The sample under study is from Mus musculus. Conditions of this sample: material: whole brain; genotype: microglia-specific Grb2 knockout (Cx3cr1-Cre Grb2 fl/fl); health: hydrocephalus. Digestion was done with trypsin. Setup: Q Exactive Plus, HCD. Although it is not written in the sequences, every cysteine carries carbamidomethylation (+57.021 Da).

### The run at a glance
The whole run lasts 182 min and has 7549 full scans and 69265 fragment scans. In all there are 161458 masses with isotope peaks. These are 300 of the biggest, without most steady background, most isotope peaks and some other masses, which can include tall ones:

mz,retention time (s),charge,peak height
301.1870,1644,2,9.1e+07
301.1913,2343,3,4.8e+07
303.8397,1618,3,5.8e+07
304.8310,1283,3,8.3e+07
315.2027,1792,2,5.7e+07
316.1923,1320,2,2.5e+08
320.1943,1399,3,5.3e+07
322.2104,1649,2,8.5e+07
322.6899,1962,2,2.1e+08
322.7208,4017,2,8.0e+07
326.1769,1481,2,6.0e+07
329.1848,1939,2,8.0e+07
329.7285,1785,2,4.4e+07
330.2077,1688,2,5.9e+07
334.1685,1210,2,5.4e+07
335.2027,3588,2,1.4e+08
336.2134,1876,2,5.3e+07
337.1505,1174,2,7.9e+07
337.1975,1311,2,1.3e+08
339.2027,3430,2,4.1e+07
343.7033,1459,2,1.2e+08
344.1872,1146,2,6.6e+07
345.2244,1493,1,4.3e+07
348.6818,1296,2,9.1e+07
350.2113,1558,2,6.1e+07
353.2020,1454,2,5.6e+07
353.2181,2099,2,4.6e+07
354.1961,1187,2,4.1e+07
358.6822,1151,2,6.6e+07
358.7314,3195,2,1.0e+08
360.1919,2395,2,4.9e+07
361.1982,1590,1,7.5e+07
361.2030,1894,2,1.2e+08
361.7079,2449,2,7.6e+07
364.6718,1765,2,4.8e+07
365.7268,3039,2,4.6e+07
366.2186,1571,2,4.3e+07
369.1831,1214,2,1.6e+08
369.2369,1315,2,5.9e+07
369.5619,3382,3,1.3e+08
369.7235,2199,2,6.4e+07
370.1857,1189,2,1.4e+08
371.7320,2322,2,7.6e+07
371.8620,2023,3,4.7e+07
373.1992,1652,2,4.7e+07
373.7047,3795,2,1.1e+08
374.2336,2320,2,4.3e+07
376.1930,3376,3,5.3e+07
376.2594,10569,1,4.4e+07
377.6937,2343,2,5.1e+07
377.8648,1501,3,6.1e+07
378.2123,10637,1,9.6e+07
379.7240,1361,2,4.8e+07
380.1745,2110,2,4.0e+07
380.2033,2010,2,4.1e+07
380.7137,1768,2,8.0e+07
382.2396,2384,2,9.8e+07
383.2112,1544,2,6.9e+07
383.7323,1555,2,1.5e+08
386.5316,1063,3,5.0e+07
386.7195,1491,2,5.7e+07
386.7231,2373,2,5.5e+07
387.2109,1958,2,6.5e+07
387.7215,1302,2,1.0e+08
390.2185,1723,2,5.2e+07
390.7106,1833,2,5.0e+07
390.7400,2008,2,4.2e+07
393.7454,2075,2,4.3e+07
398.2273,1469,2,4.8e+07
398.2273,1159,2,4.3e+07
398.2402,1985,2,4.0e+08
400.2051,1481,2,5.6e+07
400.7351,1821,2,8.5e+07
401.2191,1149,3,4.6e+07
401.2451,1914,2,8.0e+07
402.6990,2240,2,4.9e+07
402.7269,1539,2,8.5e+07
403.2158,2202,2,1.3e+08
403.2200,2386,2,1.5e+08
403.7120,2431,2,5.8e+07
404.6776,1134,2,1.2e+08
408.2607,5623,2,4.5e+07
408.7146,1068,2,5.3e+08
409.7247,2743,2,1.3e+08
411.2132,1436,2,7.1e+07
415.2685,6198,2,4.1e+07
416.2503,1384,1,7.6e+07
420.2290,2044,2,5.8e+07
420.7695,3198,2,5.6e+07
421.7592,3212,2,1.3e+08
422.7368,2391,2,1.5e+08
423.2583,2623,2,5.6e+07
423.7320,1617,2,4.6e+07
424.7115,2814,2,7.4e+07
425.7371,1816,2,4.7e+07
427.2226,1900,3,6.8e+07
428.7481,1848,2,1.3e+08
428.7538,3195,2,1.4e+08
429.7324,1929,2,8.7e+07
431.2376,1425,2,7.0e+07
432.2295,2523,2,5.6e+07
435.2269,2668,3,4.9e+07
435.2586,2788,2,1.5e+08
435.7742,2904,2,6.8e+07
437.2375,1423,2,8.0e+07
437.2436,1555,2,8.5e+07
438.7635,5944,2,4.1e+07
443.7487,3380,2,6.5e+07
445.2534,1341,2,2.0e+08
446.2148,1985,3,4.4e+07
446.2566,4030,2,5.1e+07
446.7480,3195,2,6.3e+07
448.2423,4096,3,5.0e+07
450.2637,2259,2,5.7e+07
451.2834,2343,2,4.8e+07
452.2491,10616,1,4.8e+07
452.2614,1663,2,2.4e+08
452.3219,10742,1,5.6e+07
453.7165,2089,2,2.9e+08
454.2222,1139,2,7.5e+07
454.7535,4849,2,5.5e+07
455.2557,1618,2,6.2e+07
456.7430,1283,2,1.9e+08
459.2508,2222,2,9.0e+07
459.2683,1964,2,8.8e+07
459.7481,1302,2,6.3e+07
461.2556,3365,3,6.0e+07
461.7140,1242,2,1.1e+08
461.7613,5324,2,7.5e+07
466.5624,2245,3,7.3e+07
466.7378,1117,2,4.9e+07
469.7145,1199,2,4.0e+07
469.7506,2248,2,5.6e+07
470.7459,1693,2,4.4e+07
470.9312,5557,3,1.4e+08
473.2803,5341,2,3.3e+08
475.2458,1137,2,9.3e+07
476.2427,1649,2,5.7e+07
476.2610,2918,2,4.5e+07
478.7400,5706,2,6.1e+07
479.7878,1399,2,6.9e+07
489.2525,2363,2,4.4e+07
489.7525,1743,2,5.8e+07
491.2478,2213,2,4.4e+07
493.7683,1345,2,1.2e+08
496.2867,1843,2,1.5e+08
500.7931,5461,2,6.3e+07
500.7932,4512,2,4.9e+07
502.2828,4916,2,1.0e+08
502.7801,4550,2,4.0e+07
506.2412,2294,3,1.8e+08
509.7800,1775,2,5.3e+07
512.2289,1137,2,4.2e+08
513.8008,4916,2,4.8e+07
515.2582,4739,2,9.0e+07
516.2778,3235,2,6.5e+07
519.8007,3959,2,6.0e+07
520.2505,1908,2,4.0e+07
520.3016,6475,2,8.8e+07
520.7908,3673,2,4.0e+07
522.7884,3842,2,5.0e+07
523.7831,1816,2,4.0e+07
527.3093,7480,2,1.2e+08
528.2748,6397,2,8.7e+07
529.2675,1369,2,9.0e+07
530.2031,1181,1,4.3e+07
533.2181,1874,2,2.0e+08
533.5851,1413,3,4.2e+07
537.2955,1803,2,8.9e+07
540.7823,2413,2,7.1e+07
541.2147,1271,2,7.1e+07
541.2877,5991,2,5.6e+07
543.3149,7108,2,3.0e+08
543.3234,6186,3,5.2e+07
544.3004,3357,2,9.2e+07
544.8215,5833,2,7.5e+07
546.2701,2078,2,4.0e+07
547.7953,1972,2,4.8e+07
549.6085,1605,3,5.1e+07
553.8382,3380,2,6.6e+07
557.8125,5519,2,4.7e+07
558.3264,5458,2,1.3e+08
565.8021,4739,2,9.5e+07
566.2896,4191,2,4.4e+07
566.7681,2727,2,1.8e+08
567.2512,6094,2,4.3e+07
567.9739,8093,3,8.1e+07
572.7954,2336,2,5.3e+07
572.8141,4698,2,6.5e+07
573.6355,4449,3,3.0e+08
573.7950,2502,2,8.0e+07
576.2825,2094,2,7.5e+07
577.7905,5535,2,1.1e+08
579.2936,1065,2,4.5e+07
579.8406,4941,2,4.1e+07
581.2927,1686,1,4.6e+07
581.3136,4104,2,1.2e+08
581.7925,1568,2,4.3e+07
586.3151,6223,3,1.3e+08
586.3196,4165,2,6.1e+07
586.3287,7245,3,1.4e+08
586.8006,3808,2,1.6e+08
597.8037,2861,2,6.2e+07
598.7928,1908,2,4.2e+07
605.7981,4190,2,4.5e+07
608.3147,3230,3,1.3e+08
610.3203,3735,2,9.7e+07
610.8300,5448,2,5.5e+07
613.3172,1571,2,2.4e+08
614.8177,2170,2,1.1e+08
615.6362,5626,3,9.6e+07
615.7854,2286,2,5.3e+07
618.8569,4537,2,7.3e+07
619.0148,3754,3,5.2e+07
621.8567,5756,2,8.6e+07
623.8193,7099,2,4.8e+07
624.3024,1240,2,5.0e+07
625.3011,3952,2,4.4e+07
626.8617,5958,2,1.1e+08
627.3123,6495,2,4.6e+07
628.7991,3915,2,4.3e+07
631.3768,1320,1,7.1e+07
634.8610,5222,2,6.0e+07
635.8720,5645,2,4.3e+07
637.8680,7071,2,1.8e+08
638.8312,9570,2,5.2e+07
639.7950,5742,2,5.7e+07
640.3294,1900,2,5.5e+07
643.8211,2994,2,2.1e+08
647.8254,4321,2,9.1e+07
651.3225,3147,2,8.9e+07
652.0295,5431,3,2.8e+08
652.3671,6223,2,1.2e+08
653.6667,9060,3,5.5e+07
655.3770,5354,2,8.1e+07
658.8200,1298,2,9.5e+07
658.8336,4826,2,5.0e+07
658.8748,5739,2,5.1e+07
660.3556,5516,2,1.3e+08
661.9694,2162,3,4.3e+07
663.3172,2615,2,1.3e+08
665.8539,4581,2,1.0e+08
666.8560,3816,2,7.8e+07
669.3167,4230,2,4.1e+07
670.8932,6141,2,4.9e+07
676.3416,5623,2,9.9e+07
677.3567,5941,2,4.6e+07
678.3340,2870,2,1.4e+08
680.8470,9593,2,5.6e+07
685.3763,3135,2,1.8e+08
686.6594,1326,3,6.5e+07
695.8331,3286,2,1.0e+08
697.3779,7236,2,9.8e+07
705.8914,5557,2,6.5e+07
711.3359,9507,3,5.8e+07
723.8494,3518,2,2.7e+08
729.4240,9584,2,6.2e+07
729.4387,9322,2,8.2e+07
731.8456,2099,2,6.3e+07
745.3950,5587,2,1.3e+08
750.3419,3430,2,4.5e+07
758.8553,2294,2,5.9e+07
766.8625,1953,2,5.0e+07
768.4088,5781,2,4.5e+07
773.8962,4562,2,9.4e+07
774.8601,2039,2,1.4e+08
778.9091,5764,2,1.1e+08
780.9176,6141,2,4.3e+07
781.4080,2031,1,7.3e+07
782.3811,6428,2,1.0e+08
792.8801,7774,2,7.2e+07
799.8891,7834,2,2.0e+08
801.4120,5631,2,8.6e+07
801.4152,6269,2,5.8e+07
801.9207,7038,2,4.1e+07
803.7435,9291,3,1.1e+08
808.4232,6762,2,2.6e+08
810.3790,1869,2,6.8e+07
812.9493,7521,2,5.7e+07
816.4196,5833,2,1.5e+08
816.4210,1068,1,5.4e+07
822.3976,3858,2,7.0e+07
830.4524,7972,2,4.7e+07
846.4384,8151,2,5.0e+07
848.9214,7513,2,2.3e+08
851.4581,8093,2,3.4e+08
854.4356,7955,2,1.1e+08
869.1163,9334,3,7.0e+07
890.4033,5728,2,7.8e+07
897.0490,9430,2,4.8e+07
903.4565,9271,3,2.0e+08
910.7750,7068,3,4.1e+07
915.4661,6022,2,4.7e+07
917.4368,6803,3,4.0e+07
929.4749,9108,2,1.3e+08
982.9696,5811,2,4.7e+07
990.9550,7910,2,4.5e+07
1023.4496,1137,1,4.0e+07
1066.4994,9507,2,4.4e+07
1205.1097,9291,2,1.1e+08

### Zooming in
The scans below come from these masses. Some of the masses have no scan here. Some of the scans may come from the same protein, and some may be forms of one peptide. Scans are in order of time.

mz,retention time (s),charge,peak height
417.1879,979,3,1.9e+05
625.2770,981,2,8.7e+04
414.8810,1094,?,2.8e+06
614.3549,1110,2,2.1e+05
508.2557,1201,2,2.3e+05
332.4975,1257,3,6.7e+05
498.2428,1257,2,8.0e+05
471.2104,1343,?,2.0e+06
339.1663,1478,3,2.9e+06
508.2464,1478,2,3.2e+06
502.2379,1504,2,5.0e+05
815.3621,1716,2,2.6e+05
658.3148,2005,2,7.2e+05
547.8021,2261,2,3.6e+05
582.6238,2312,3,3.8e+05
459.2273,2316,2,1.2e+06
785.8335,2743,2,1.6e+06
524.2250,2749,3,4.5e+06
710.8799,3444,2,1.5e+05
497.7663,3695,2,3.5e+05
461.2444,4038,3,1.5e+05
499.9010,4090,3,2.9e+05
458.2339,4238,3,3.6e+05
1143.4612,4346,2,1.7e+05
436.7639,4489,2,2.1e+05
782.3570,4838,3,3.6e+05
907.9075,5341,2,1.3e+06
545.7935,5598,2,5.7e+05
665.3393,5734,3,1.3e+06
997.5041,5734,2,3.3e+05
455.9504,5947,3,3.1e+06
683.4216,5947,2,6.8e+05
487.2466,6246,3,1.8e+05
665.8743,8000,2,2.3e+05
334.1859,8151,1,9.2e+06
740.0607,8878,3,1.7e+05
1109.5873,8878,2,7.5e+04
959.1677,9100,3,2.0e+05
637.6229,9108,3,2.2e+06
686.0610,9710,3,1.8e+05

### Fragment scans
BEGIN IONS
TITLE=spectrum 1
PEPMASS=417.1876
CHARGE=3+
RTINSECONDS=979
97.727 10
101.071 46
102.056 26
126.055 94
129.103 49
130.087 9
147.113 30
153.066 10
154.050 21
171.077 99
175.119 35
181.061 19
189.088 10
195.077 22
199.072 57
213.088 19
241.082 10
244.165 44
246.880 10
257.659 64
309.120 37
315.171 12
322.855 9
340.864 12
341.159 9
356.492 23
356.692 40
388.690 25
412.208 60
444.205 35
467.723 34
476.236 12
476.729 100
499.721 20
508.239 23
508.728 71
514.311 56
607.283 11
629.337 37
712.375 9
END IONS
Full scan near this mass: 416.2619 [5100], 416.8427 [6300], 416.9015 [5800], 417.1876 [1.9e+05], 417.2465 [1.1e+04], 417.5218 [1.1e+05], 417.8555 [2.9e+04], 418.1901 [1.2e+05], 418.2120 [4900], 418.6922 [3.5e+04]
Assigned peaks:
508.728  y8-NH3^2
257.659  y4^2
199.072  b2-H2O
514.311  y4
129.103  y1-H2O
101.071  imm Q
244.165  y2
356.692  y6-CH4SO^2
629.337  y5
444.205  y7-H2O^2
147.113  y1
102.056  a1
388.690  y6^2
508.239  y8-H2O^2
315.171  y5^2
189.088  a2
130.087  y1-NH3
712.375  y6-CH4SO
Leading candidate: ESQEM(ox)DNRPK, probability 99%
Source protein: Adaptin ear-binding coat-associated protein 1 (Necap1, Q9CR95)

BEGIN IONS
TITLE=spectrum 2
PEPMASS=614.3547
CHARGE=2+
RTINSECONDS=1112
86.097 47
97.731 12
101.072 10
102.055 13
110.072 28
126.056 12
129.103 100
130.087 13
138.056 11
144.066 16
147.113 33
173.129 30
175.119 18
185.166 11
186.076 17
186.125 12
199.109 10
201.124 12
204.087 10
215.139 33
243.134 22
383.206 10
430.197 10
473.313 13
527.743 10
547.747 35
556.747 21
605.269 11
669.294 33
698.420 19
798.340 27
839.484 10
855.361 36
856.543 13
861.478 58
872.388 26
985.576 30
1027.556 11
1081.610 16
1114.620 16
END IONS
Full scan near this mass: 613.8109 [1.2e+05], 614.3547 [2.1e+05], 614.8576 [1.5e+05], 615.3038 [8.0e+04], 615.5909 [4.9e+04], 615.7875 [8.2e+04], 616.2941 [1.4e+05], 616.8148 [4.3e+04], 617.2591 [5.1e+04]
Assigned peaks:
129.103  y1-H2O
86.097  imm L/I
215.139  a2
147.113  y1
985.576  y8
243.134  b2
1114.620  y9
102.055  imm E
856.543  y7
130.087  y1-NH3
Leading candidate: IEETNRPLKK, probability 90%
Source protein: Traf2 and NCK-interacting protein kinase (Tnik, P83510)

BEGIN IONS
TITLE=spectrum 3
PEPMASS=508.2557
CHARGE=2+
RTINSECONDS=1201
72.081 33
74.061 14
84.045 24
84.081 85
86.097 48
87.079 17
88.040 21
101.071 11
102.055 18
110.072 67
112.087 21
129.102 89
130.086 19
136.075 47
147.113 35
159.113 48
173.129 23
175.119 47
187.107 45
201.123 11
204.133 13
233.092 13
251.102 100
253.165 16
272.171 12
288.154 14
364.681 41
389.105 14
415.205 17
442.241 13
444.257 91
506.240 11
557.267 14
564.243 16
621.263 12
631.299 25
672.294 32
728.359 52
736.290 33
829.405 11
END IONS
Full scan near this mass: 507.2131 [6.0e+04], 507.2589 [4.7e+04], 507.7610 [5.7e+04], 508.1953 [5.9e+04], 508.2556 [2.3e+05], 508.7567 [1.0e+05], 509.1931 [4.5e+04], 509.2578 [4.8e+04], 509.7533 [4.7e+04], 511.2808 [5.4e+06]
Assigned peaks:
129.102  y1-H2O
84.081  imm K-NH3
728.359  y8
159.113  a2
187.107  b2
364.681  y8^2
147.113  y1
72.081  imm V
631.299  y7
84.045  imm E-H2O
130.086  y1-NH3
102.055  imm E
415.205  y9^2
288.154  b3
74.061  imm T
204.133  y2
829.405  y9
Leading candidate: SVTPGGPSEGK, probability 99%
Source protein: FERM and PDZ domain-containing protein 4 (Frmpd4, A2AFR3)

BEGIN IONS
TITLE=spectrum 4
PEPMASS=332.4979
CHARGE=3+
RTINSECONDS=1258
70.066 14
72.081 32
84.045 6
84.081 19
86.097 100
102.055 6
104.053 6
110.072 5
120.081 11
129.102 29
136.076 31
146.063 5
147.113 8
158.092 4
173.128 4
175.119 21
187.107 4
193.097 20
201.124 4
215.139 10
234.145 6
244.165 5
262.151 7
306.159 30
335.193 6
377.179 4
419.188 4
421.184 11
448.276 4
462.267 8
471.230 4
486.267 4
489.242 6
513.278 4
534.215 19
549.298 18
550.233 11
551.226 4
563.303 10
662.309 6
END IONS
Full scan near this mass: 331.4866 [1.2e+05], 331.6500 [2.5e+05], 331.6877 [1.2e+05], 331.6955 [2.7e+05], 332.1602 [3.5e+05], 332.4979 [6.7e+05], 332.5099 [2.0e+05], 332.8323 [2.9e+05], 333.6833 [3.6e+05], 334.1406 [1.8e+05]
Assigned peaks:
86.097  imm L/I
136.076  imm Y
175.119  y1
193.097  a2
534.215  y4
84.081  imm K-NH3
462.267  b4
102.055  imm E
662.309  y5
84.045  imm E-H2O
158.092  y1-NH3
419.188  y3
Leading candidate: GYLKDEDR, probability 95%
Source protein: Long-chain-fatty-acid--CoA ligase 6 (Acsl6, Q91WC3)

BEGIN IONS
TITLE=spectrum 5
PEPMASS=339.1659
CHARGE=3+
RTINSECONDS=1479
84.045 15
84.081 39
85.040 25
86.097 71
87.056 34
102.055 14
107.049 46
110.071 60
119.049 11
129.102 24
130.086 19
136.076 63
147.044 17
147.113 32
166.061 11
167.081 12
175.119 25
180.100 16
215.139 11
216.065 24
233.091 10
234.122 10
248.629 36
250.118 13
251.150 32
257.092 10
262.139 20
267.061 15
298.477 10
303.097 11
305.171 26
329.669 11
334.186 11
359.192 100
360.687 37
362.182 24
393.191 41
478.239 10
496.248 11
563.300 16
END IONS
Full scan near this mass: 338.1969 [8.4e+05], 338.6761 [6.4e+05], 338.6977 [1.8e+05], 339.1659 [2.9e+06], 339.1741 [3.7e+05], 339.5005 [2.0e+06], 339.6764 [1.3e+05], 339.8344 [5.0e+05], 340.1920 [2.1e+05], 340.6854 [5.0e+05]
Assigned peaks:
359.192  y3
86.097  imm L/I
136.076  imm Y
110.071  imm H
84.081  imm K-NH3
360.687  y6-H2O^2
248.629  y4^2
87.056  a1
251.150  internal LH
147.113  y1
305.171  y5^2
129.102  y1-H2O
262.139  y2
130.086  y1-NH3
180.100  y3^2
84.045  imm E-H2O
102.055  imm E
250.118  a2
496.248  y4
478.239  y4-H2O
Leading candidate: NYELHPDK, probability 99%
Source protein: Cathepsin D (Ctsd, P18242)

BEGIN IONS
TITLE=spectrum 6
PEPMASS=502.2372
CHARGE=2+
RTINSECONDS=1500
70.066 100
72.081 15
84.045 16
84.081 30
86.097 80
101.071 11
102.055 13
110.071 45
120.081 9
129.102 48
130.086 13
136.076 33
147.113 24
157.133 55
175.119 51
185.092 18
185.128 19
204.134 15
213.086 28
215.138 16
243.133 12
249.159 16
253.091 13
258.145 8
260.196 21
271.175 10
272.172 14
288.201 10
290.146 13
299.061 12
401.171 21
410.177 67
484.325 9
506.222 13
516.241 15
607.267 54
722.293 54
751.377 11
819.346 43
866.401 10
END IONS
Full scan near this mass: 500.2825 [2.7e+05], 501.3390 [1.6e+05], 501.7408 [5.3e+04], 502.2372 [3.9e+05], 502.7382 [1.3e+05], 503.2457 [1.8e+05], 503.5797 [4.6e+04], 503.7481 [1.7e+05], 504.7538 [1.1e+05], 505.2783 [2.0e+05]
Assigned peaks:
70.066  imm P
86.097  imm L/I
410.177  y7^2
157.133  a2
607.267  y5
722.293  y6
175.119  y1
819.346  y7
213.086  internal PD
185.128  b2
185.092  internal PD-CO
84.045  imm E-H2O
102.055  imm E
506.222  y4
290.146  y2
Leading candidate: ALPDTSEDR, probability 99%
Source protein: Striatin (Strn, O55106)

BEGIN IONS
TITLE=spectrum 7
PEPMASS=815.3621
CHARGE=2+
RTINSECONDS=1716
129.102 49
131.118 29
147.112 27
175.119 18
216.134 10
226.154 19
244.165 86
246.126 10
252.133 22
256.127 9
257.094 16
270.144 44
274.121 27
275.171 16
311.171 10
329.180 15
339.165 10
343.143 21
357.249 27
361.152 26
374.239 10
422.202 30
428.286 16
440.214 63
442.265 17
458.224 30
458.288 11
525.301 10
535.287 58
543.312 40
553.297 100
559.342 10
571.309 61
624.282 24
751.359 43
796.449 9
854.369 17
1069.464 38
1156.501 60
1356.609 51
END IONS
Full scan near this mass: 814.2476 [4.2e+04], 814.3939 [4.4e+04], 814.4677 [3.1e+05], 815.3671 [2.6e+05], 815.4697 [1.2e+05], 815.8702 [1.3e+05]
Assigned peaks:
1156.501  y11
1356.609  y13
129.102  y1-H2O
1069.464  y10
274.121  b2
147.112  y1
361.152  b3
624.282  y6
343.143  b3-H2O
854.369  y8
246.126  a2
Leading candidate: LCSLSSQTESSSSEK, probability 90%
Source protein: HECT domain E3 ubiquitin protein ligase 4 (Hectd4, E9Q2E4)

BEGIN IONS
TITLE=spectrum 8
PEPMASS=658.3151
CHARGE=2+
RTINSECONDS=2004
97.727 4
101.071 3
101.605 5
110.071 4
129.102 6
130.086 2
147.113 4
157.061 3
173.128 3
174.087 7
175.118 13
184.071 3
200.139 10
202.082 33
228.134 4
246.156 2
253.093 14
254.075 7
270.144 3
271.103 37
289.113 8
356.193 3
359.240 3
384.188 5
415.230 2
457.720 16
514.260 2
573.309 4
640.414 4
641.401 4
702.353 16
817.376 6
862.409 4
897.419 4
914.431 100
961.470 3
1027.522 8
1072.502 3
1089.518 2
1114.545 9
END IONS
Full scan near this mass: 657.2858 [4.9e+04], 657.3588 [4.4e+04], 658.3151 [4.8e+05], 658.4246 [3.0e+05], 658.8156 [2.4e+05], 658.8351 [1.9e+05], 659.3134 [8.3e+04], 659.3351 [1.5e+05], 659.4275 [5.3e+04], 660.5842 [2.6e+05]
Assigned peaks:
914.431  y8
271.103  b3-H2O
202.082  b2
457.720  y8^2
702.353  y6
175.118  y1
1114.545  y10
1027.522  y9
289.113  b3
174.087  a2
817.376  y7
384.188  b4-H2O
573.309  y5
184.071  b2-H2O
246.156  y2
514.260  y9^2
Leading candidate: NSSLPDENNVAR, probability 99%
Source protein: Ecotropic viral integration site 5 like (Evi5l, H3BKQ3)

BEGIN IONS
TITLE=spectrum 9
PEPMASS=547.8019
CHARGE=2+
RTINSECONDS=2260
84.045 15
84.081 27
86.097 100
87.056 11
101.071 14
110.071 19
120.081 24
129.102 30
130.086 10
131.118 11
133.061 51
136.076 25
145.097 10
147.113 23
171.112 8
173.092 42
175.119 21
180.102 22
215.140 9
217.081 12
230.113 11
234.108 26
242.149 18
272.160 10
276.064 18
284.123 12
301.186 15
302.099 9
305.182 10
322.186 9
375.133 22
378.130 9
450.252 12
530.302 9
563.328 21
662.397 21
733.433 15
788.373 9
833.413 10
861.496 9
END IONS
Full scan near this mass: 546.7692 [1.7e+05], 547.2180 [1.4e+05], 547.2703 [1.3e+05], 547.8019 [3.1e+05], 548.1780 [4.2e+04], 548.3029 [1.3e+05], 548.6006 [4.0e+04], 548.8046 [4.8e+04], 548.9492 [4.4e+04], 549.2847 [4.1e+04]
Assigned peaks:
86.097  imm L/I
133.061  y1
234.108  y2
662.397  b6
563.328  b5
110.071  imm H
242.149  b2
733.433  b7
84.045  imm Q-NH3
101.071  imm Q
217.081  y2-NH3
230.113  internal QT
87.056  imm N
322.186  internal AHL
861.496  b8
171.112  internal VA
Leading candidate: LQAHLVAQTN, probability 99%
Source protein: Myc box-dependent-interacting protein 1 (Bin1, O08539)

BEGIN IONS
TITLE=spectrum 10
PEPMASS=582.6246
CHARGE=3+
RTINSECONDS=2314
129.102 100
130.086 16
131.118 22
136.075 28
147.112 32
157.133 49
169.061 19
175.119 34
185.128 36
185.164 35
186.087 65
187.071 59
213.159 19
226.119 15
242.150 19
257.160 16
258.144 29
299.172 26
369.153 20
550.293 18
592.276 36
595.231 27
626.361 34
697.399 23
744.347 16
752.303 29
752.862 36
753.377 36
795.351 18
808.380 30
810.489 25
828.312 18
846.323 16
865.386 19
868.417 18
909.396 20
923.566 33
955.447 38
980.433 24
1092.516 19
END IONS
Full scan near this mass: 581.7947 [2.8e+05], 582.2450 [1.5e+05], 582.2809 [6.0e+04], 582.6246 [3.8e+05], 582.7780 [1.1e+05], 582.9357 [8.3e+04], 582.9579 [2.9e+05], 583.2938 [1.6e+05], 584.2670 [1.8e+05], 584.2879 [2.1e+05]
Assigned peaks:
955.447  y8
752.862  y13^2
175.119  y1
808.380  y14-NH3^2
136.075  imm Y
299.172  b3
1092.516  y9
242.150  b2
868.417  y7
744.347  y13-NH3^2
Leading candidate: IQGQLNHSDSSQYIR, probability 99%
Source protein: Ecotropic viral integration site 5 like (Evi5l, H3BKQ3)

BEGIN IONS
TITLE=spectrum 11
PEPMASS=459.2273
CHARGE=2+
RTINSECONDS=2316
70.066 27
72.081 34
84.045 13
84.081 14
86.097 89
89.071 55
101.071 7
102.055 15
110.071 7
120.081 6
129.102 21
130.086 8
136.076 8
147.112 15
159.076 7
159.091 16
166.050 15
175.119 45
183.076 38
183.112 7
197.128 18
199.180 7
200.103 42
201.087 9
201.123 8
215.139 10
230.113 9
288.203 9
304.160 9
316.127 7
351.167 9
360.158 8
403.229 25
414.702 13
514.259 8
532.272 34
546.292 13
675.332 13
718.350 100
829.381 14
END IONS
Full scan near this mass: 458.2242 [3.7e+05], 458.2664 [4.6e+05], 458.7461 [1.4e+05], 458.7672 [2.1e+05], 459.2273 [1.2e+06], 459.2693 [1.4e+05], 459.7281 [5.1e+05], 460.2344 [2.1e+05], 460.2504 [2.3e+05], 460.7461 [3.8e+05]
Assigned peaks:
718.350  y5
175.119  y1
200.103  b2
183.076  b2-NH3
72.081  imm V
532.272  y4
403.229  y3
159.091  imm W
102.055  imm E
829.381  y6-NH3
414.702  y6-H2O^2
84.045  imm E-H2O
304.160  y2
351.167  y5-NH3^2
514.259  y4-H2O
316.127  internal WE
101.071  imm Q
Leading candidate: AQWEVER, probability 99%
Source protein: Striatin (Strn, O55106)

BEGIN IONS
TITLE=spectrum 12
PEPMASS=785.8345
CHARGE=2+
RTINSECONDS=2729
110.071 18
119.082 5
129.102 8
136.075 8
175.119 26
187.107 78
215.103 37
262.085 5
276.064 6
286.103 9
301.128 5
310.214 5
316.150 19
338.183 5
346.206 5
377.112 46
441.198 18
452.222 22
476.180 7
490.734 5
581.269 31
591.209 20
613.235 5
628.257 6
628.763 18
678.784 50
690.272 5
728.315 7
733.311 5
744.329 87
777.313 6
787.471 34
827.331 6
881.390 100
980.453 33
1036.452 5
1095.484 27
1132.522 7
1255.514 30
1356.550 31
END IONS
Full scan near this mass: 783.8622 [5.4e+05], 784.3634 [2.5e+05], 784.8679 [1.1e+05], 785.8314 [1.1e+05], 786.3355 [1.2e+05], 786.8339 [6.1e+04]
Assigned peaks:
881.390  y6
744.329  y5
187.107  a2
678.784  y10^2
377.112  internal TCD
215.103  b2
980.453  y7
1356.550  y10
581.269  y4
1255.514  y9
1095.484  y8
175.119  y1
452.222  y3
591.209  b5
316.150  b3
110.071  imm H
441.198  y6^2
136.075  imm Y
728.315  y11^2
476.180  b4
827.331  b7
276.064  internal CD
628.257  y9^2
777.313  p-NH3^2
690.272  b6
490.734  y7^2
338.183  y2
262.085  internal TC
301.128  internal HY
Leading candidate: DVTCDVHYENYR, probability 99%
Source protein: Septin-5 (Septin5, Q9Z2Q6)

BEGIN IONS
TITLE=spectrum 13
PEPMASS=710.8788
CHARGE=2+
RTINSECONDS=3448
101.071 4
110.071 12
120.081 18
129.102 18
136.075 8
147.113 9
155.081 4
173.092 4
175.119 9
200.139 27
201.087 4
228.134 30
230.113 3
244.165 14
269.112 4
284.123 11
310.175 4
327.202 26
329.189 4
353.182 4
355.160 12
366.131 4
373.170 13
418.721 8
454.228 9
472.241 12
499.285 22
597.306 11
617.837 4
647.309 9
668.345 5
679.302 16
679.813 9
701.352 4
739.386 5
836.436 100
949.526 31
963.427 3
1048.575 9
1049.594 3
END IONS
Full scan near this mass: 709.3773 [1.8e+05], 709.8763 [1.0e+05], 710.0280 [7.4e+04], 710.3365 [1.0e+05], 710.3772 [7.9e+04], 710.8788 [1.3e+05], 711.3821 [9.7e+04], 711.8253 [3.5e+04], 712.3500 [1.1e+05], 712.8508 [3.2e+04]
Assigned peaks:
836.436  y9
949.526  y10
373.170  b4
472.241  b5
355.160  b4-H2O
284.123  b3-H2O
597.306  y6
454.228  b5-H2O
1048.575  y11
175.119  y1
418.721  y9^2
668.345  y7
739.386  y8
329.189  y3
155.081  internal GP
173.092  a2
201.087  b2
Leading candidate: EATAVLPAAGPNPGR, probability 99%
Source protein: Solute carrier family 49 member 4 (Slc49a4, Q8BFQ6)

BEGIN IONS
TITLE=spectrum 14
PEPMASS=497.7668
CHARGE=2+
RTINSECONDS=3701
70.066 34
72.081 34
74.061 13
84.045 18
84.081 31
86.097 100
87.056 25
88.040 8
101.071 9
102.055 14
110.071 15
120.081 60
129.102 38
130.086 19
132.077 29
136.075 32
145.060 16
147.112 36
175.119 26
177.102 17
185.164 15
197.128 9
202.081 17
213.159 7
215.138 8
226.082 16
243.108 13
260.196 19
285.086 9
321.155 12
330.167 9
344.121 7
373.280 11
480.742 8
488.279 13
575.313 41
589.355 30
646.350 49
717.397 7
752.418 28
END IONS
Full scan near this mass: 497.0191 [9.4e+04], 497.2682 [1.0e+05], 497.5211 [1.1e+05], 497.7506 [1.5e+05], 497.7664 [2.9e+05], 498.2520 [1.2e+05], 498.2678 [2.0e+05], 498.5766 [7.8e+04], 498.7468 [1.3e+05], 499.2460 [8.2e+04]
Assigned peaks:
86.097  imm L/I
129.102  y1-H2O
147.112  y1
136.075  imm Y
84.081  imm K-NH3
589.355  y5
752.418  y6
87.056  a1
130.086  y1-NH3
260.196  y2
84.045  imm E-H2O
226.082  b2-NH3
102.055  imm E
243.108  b2
373.280  y3
101.071  imm Q
330.167  internal SEL
Leading candidate: NQYSELLK, probability 90%
Source protein: Ecotropic viral integration site 5 like (Evi5l, H3BKQ3)
Likely also present: SGGFASALER, 2+, precursor 497.75. Ions: b2 145.060, y1 175.119, b3 202.081, y4 488.279, y5 575.313, y6 646.350

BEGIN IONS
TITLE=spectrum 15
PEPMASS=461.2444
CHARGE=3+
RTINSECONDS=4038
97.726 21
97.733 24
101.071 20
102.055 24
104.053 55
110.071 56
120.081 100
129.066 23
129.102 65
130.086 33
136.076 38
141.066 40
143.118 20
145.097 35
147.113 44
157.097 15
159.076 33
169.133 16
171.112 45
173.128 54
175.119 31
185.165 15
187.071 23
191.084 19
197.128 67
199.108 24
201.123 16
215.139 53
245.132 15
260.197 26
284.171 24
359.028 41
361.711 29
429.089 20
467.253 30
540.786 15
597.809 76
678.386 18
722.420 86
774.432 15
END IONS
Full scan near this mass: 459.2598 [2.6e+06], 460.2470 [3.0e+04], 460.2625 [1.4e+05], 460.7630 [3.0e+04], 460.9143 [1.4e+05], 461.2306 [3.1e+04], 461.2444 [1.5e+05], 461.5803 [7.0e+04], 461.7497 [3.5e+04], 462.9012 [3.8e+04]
Assigned peaks:
722.420  y6
129.102  y1-H2O
110.071  imm H
104.053  imm M
215.139  a2
147.113  y1
130.086  y1-NH3
361.711  y6^2
102.055  a1
284.171  y2
Leading candidate: EIMSPTPVELHK picked at isotope +1, probability 60%
Source protein: Glutamate receptor-interacting protein 1 (Grip1, Q925T6), if the peptide is right

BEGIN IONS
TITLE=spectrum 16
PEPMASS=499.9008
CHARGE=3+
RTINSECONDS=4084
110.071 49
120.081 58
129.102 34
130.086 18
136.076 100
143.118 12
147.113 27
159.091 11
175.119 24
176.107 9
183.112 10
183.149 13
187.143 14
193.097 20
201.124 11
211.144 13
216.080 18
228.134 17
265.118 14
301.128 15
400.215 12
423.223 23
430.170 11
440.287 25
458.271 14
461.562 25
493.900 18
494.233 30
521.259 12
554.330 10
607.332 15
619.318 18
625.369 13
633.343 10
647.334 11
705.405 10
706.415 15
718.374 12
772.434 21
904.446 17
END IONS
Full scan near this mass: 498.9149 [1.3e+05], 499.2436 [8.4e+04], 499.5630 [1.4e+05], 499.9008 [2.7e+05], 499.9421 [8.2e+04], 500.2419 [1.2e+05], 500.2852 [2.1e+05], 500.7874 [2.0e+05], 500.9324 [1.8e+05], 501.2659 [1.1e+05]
Assigned peaks: none
Leading candidate: unassigned

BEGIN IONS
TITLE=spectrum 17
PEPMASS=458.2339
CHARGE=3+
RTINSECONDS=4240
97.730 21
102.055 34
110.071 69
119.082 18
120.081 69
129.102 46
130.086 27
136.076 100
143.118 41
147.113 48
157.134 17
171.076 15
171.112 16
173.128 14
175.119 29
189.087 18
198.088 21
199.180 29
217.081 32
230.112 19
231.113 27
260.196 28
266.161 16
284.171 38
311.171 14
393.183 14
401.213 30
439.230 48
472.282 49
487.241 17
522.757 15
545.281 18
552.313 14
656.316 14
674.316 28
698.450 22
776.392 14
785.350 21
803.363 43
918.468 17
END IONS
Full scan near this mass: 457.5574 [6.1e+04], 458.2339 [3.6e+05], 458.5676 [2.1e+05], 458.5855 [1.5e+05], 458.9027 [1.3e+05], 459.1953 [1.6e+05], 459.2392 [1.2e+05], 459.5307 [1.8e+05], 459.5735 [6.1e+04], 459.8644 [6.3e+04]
Assigned peaks:
110.071  imm H
120.081  imm F
147.113  y1
439.230  b5-H2O
129.102  y1-H2O
803.363  y6
143.118  internal GL-CO
284.171  y2
102.055  imm E
674.316  y5
130.086  y1-NH3
198.088  b2-H2O
785.350  y6-H2O
545.281  y4
487.241  y8^2
266.161  y2-H2O
171.112  internal GL
522.757  y9^2
656.316  y5-H2O
393.183  y6-H2O^2
552.313  b6-H2O
311.171  b3-H2O
Leading candidate: QSIAGLEENFHK, probability 99%
Source protein: Myc box-dependent-interacting protein 1 (Bin1, O08539)

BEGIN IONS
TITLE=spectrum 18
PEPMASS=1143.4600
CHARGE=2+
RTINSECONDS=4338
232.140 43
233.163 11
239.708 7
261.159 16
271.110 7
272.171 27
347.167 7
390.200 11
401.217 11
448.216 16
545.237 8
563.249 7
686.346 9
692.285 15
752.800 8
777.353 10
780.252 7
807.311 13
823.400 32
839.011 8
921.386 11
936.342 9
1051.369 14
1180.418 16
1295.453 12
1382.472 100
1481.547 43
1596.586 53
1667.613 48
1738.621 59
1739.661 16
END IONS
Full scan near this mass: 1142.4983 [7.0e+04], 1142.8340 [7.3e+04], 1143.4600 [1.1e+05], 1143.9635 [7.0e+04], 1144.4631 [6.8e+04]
Assigned peaks:
1382.472  y12
1738.621  y16
1596.586  y14
1667.613  y15
1481.547  y13
232.140  y2
261.159  b2
448.216  y4
1180.418  y10
692.285  y6
1051.369  y9
807.311  y7
1295.453  y11
390.200  b3
233.163  a2
936.342  y8
545.237  y5-H2O
347.167  y3
563.249  y5
Leading candidate: FLESAAADVSDEDEDEDTDGR, probability 99%
Source protein: Striatin (Strn, O55106)

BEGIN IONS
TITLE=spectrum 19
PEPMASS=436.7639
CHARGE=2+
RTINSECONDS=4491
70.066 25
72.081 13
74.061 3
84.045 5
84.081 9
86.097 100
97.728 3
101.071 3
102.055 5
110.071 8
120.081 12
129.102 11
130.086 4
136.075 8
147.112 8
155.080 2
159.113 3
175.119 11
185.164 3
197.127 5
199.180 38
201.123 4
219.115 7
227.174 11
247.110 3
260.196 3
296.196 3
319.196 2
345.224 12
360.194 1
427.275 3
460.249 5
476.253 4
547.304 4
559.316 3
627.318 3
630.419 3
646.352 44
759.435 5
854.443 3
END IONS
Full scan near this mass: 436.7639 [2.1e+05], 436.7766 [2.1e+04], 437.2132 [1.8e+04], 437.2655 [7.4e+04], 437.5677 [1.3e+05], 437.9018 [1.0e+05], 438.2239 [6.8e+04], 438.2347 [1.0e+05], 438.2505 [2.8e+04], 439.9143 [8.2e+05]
Assigned peaks:
86.097  imm L/I
646.352  y6
199.180  a2
72.081  imm V
345.224  y3
175.119  y1
227.174  b2
460.249  y4
759.435  y7
201.123  internal LS
559.316  y5
296.196  b3-H2O
Leading candidate: LLSVDGIR, probability 99%
Source protein: Glutamate receptor-interacting protein 1 (Grip1, Q925T6)

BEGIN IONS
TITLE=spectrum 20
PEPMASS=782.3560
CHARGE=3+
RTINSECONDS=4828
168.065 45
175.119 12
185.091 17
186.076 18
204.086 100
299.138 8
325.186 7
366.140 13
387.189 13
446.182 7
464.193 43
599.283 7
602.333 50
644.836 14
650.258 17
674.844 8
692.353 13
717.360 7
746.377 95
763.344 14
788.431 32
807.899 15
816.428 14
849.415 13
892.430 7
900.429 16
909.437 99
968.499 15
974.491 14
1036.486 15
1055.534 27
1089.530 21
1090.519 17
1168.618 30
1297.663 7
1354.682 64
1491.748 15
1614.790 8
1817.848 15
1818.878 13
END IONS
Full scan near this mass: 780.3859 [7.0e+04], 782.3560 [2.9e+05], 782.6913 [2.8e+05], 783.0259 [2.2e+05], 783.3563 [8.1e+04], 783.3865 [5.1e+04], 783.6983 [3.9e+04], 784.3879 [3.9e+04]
Assigned peaks:
204.086  oxonium HexNAc
909.437  Y1^2
168.065  oxonium HexNAc-2H2O
464.193  b3
186.076  oxonium HexNAc-H2O
650.258  b5
807.899  Y0^2
763.344  b6
644.836  y11^2
366.140  oxonium HexHexNAc
387.189  internal GELS
175.119  y1
299.138  a2
1614.790  Y0
717.360  y12-H2O^2
446.182  b3-H2O
Leading candidate: YYHGELSYLN(HexNAc2Hex2)VTR, probability 90%
Source protein: Cathepsin D (Ctsd, P18242)

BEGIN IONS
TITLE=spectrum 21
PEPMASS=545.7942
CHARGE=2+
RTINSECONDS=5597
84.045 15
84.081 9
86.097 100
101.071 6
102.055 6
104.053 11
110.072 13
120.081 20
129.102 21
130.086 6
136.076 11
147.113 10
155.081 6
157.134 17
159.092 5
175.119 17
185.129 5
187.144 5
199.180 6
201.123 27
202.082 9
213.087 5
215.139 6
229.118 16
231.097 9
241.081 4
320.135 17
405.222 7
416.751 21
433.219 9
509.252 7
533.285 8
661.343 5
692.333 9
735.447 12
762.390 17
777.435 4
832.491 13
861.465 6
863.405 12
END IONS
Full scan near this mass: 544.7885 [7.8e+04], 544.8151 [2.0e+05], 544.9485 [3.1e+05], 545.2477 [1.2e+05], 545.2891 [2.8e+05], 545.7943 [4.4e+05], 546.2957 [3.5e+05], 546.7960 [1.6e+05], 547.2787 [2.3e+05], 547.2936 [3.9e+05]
Assigned peaks:
86.097  imm L/I
129.102  y1-H2O
416.751  y8^2
120.081  imm F
84.045  imm E-H2O
832.491  y8
735.447  y7
147.113  y1
231.097  a2
84.081  imm K-NH3
102.055  a1
130.086  y1-NH3
241.081  b2-H2O
Leading candidate: EEPGFLTGLK, probability 90%
Source protein: HECT domain E3 ubiquitin protein ligase 4 (Hectd4, E9Q2E4)

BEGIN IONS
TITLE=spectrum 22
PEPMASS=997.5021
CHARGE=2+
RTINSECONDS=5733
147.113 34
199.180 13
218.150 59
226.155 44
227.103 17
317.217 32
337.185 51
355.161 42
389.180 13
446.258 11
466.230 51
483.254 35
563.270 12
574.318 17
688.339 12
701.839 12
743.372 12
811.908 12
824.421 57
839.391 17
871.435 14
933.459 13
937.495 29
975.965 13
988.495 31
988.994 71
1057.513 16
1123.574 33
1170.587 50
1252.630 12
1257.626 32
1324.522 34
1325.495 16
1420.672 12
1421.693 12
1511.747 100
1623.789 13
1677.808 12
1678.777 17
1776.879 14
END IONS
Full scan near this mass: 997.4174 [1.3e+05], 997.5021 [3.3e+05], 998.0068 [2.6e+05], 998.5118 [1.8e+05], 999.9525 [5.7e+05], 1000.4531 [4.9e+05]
Assigned peaks:
1511.747  y12
988.994  p-NH3^2
218.150  y2
824.421  y7
466.230  b4-NH3
337.185  b3-H2O
1170.587  b9
226.155  b2
355.161  internal PEQ
483.254  b4
147.113  y1
1123.574  y9
1257.626  b10
317.217  y3
988.495  p-H2O^2
937.495  y8
574.318  y5
227.103  internal PE
839.391  b13^2
1057.513  b8
871.435  b7
1776.879  b14
389.180  internal QPY
933.459  y15^2
701.839  b11-H2O^2
1420.672  b11
1677.808  b13
743.372  b6
811.908  y13-NH3^2
446.258  y4
Leading candidate: KPEQPYQWLSYQEVAK, probability 99%
Source protein: Long-chain-fatty-acid--CoA ligase 6 (Acsl6, Q91WC3)

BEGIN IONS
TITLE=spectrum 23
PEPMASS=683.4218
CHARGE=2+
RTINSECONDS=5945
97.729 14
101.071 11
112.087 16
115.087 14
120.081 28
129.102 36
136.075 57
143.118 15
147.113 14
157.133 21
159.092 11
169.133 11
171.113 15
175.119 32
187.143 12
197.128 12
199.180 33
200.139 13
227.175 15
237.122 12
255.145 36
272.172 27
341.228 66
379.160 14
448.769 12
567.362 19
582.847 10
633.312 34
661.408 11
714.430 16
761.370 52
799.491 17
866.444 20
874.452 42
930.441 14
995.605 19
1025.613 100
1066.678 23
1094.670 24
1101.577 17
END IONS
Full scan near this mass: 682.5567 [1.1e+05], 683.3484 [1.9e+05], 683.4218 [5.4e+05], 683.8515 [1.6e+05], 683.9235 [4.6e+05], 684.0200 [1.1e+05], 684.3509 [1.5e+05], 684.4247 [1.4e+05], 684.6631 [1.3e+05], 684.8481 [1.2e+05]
Assigned peaks:
1025.613  y9
341.228  b3
255.145  y2-NH3
175.119  y1
120.081  imm F
272.172  y2
1094.670  b10
1066.678  a10
157.133  a2
567.362  y5
995.605  b9
714.430  y6
112.087  imm R-NH3
448.769  b8^2
197.128  internal PV
169.133  internal PV-CO
582.847  y10-NH3^2
Leading candidate: ALRPTIFPVVPR, probability 99%
Source protein: Long-chain-fatty-acid--CoA ligase 6 (Acsl6, Q91WC3)

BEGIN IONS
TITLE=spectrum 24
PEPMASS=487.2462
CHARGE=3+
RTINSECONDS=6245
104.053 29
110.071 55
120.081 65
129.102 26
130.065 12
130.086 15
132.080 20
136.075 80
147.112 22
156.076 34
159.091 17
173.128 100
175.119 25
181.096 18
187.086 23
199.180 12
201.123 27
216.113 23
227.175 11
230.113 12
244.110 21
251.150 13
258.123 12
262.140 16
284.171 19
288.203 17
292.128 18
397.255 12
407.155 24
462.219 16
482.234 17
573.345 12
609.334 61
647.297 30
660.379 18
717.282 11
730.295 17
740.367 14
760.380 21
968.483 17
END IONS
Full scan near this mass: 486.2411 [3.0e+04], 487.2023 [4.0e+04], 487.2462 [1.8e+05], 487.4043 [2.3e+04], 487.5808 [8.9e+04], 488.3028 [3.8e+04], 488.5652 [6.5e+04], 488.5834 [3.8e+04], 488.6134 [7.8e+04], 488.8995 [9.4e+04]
Assigned peaks:
173.128  a2
136.075  imm Y
609.334  y5
110.071  imm H
104.053  imm M
201.123  b2
129.102  y1-H2O
407.155  internal YQD
147.112  y1
284.171  y2
292.128  internal YQ
968.483  y8
130.086  y1-NH3
740.367  y6
251.150  internal LH
397.255  y3
Leading candidate: SLYQDLMPDLHK, probability 99%
Source protein: GTPase-activating Rap/Ran-GAP domain-like protein 3 (Garnl3, Q3V0G7)

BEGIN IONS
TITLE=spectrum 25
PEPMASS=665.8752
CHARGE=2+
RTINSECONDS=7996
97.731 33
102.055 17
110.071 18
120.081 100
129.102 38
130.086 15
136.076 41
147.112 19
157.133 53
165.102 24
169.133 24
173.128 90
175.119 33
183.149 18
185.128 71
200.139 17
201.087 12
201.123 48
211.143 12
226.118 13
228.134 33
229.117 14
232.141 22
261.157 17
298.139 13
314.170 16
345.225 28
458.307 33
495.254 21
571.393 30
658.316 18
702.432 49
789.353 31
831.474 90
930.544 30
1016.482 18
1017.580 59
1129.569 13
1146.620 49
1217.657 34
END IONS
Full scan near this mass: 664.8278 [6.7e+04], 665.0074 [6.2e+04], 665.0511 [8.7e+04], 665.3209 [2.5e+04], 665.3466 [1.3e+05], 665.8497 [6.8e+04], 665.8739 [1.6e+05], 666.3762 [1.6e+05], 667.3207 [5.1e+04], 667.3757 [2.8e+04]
Assigned peaks:
831.474  y7
185.128  b2
1017.580  y9
157.133  a2
1146.620  y10
702.432  y6
201.123  internal VE-CO
1217.657  y11
458.307  y4
175.119  y1
930.544  y8
571.393  y5
345.225  y3
232.141  y2
102.055  imm E
314.170  b3
229.117  internal VE
201.087  internal AE
Leading candidate: IAESVEMLILGR, probability 99%
Source protein: Solute carrier family 2, facilitated glucose transporter member 3 (Slc2a3, P32037)

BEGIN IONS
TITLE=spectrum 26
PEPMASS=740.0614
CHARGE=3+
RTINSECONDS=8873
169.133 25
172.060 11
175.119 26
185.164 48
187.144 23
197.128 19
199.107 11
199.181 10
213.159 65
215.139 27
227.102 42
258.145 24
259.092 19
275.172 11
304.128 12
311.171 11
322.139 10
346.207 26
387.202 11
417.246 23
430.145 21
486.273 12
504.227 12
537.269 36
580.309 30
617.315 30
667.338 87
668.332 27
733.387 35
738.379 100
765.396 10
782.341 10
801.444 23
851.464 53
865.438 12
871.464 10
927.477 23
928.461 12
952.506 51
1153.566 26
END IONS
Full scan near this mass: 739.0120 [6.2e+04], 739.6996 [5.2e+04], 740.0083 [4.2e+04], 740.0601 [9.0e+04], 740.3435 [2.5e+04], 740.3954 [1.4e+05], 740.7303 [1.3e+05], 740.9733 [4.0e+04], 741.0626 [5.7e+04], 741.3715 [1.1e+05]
Assigned peaks:
738.379  y7
667.338  y6
213.159  b2
851.464  y8
952.506  y9
185.164  a2
227.102  internal PE
537.269  internal PVGGPE
580.309  y5
617.315  b5
215.139  internal LT
1153.566  b11
346.207  y3
169.133  internal PV-CO
258.145  y2-NH3
417.246  y4
927.477  b9
187.144  internal LT-CO
197.128  internal PV
304.128  internal ASY-H2O
486.273  b4
311.171  internal PVGG
275.172  y2
199.107  internal PE-CO
387.202  internal LIC
322.139  internal ASY
Leading candidate: VLICMPVGGPELTLASYAAQK, probability 99%
Source protein: Phosphatase and actin regulator 1 (Phactr1, Q2M3X8)

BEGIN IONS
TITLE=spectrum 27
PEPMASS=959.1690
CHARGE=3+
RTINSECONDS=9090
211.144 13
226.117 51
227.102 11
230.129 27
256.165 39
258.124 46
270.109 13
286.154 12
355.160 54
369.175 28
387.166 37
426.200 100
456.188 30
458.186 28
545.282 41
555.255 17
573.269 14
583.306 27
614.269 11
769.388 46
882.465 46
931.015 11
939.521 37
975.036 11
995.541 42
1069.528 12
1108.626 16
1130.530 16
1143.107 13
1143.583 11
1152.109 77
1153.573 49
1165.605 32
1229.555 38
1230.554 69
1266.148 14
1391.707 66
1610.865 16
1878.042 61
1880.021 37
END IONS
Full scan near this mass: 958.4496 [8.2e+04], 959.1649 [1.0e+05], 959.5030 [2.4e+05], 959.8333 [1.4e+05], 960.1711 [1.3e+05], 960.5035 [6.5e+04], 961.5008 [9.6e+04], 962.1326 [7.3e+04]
Assigned peaks:
426.200  internal PQEA
1152.109  y21^2
1878.042  y17
355.160  internal PQE
226.117  internal PQ
258.124  b2
769.388  y6
882.465  y7
995.541  y8
387.166  b3
939.521  y17^2
456.188  b4-H2O
230.129  a2
555.255  b5-H2O
1610.865  y14
1108.626  y9
573.269  b5
1143.107  y21-H2O^2
931.015  y17-NH3^2
975.036  y18^2
1143.583  y21-NH3^2
Leading candidate: WAESVPQEAPGLSNTSLIILHQLEDK, probability 90%
Source protein: Nuclear pore complex protein Nup133 (Nup133, Q8R0G9)

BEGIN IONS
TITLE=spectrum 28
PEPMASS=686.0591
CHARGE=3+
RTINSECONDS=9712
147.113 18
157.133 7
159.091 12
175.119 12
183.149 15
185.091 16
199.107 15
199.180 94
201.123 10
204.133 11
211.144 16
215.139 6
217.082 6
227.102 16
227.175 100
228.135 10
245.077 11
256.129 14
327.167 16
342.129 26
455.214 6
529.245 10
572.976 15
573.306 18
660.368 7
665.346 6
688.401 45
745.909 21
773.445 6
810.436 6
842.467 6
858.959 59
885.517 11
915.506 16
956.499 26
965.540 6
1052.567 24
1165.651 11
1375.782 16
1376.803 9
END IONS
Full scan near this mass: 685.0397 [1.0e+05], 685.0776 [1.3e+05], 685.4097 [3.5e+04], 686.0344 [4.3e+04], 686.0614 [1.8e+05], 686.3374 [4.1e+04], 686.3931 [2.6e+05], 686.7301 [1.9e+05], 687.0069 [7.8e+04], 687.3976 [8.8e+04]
Assigned peaks: none
Leading candidate: unassigned

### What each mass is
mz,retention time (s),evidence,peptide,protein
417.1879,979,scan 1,ESQEM(ox)DNRPK,Necap1
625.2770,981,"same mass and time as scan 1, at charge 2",ESQEM(ox)DNRPK,Necap1
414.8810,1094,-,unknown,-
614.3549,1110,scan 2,IEETNRPLKK,Tnik
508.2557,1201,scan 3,SVTPGGPSEGK,Frmpd4
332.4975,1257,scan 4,GYLKDEDR,Acsl6
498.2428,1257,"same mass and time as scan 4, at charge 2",GYLKDEDR,Acsl6
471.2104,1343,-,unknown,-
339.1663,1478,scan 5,NYELHPDK,Ctsd
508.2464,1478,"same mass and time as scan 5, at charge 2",NYELHPDK,Ctsd
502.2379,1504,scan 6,ALPDTSEDR,Strn
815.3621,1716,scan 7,LCSLSSQTESSSSEK,Hectd4
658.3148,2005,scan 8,NSSLPDENNVAR,Evi5l
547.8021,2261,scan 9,LQAHLVAQTN,Bin1
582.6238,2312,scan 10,IQGQLNHSDSSQYIR,Evi5l
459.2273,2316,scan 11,AQWEVER,Strn
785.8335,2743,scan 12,DVTCDVHYENYR,Septin5
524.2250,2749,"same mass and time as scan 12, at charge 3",DVTCDVHYENYR,Septin5
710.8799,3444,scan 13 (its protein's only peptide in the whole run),EATAVLPAAGPNPGR,Slc49a4 (rests on one peptide)
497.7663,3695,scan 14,NQYSELLK,Evi5l
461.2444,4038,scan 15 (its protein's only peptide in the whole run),EIMSPTPVELHK picked at isotope +1 (uncertain),"Grip1, if the peptide is right (rests on one peptide)"
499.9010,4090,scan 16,unknown,-
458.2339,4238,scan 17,QSIAGLEENFHK,Bin1
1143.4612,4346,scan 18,FLESAAADVSDEDEDEDTDGR,Strn
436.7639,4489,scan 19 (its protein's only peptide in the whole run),LLSVDGIR,Grip1 (rests on one peptide)
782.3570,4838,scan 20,YYHGELSYLN(HexNAc2Hex2)VTR,Ctsd
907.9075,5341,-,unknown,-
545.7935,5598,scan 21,EEPGFLTGLK,Hectd4
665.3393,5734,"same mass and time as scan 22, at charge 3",KPEQPYQWLSYQEVAK,Acsl6
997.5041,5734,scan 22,KPEQPYQWLSYQEVAK,Acsl6
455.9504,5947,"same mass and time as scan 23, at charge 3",ALRPTIFPVVPR,Acsl6
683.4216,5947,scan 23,ALRPTIFPVVPR,Acsl6
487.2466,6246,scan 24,SLYQDLMPDLHK,Garnl3
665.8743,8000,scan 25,IAESVEMLILGR,Slc2a3
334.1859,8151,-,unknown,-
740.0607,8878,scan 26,VLICMPVGGPELTLASYAAQK,Phactr1
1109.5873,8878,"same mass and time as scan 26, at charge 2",VLICMPVGGPELTLASYAAQK,Phactr1
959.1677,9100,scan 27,WAESVPQEAPGLSNTSLIILHQLEDK,Nup133
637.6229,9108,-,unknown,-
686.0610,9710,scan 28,unknown,-

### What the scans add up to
- Scans 4, 22 and 23: 3 peptides of Long-chain-fatty-acid--CoA ligase 6 (Acsl6, Q91WC3). These scans cover residues 113-128, 357-368 and 518-525 of its 697 residues.
- Scans 5 and 20: 2 peptides of Cathepsin D (Ctsd, P18242). These scans cover residues 252-264 and 344-351 of its 410 residues.
- Scans 6, 11 and 18: 3 peptides of Striatin (Strn, O55106). These scans cover residues 68-74, 236-256 and 271-279 of its 780 residues.
- Scans 7 and 21: 2 peptides of HECT domain E3 ubiquitin protein ligase 4 (Hectd4, E9Q2E4). These scans cover residues 1050-1059 and 1721-1735 of its 4418 residues.
- Scans 8, 10 and 14: 3 peptides of Ecotropic viral integration site 5 like (Evi5l, H3BKQ3). These scans cover residues 138-145, 503-514 and 687-701 of its 808 residues.
- Scans 9 and 17: 2 peptides of Myc box-dependent-interacting protein 1 (Bin1, O08539). These scans cover residues 190-199 and 243-254 of its 588 residues.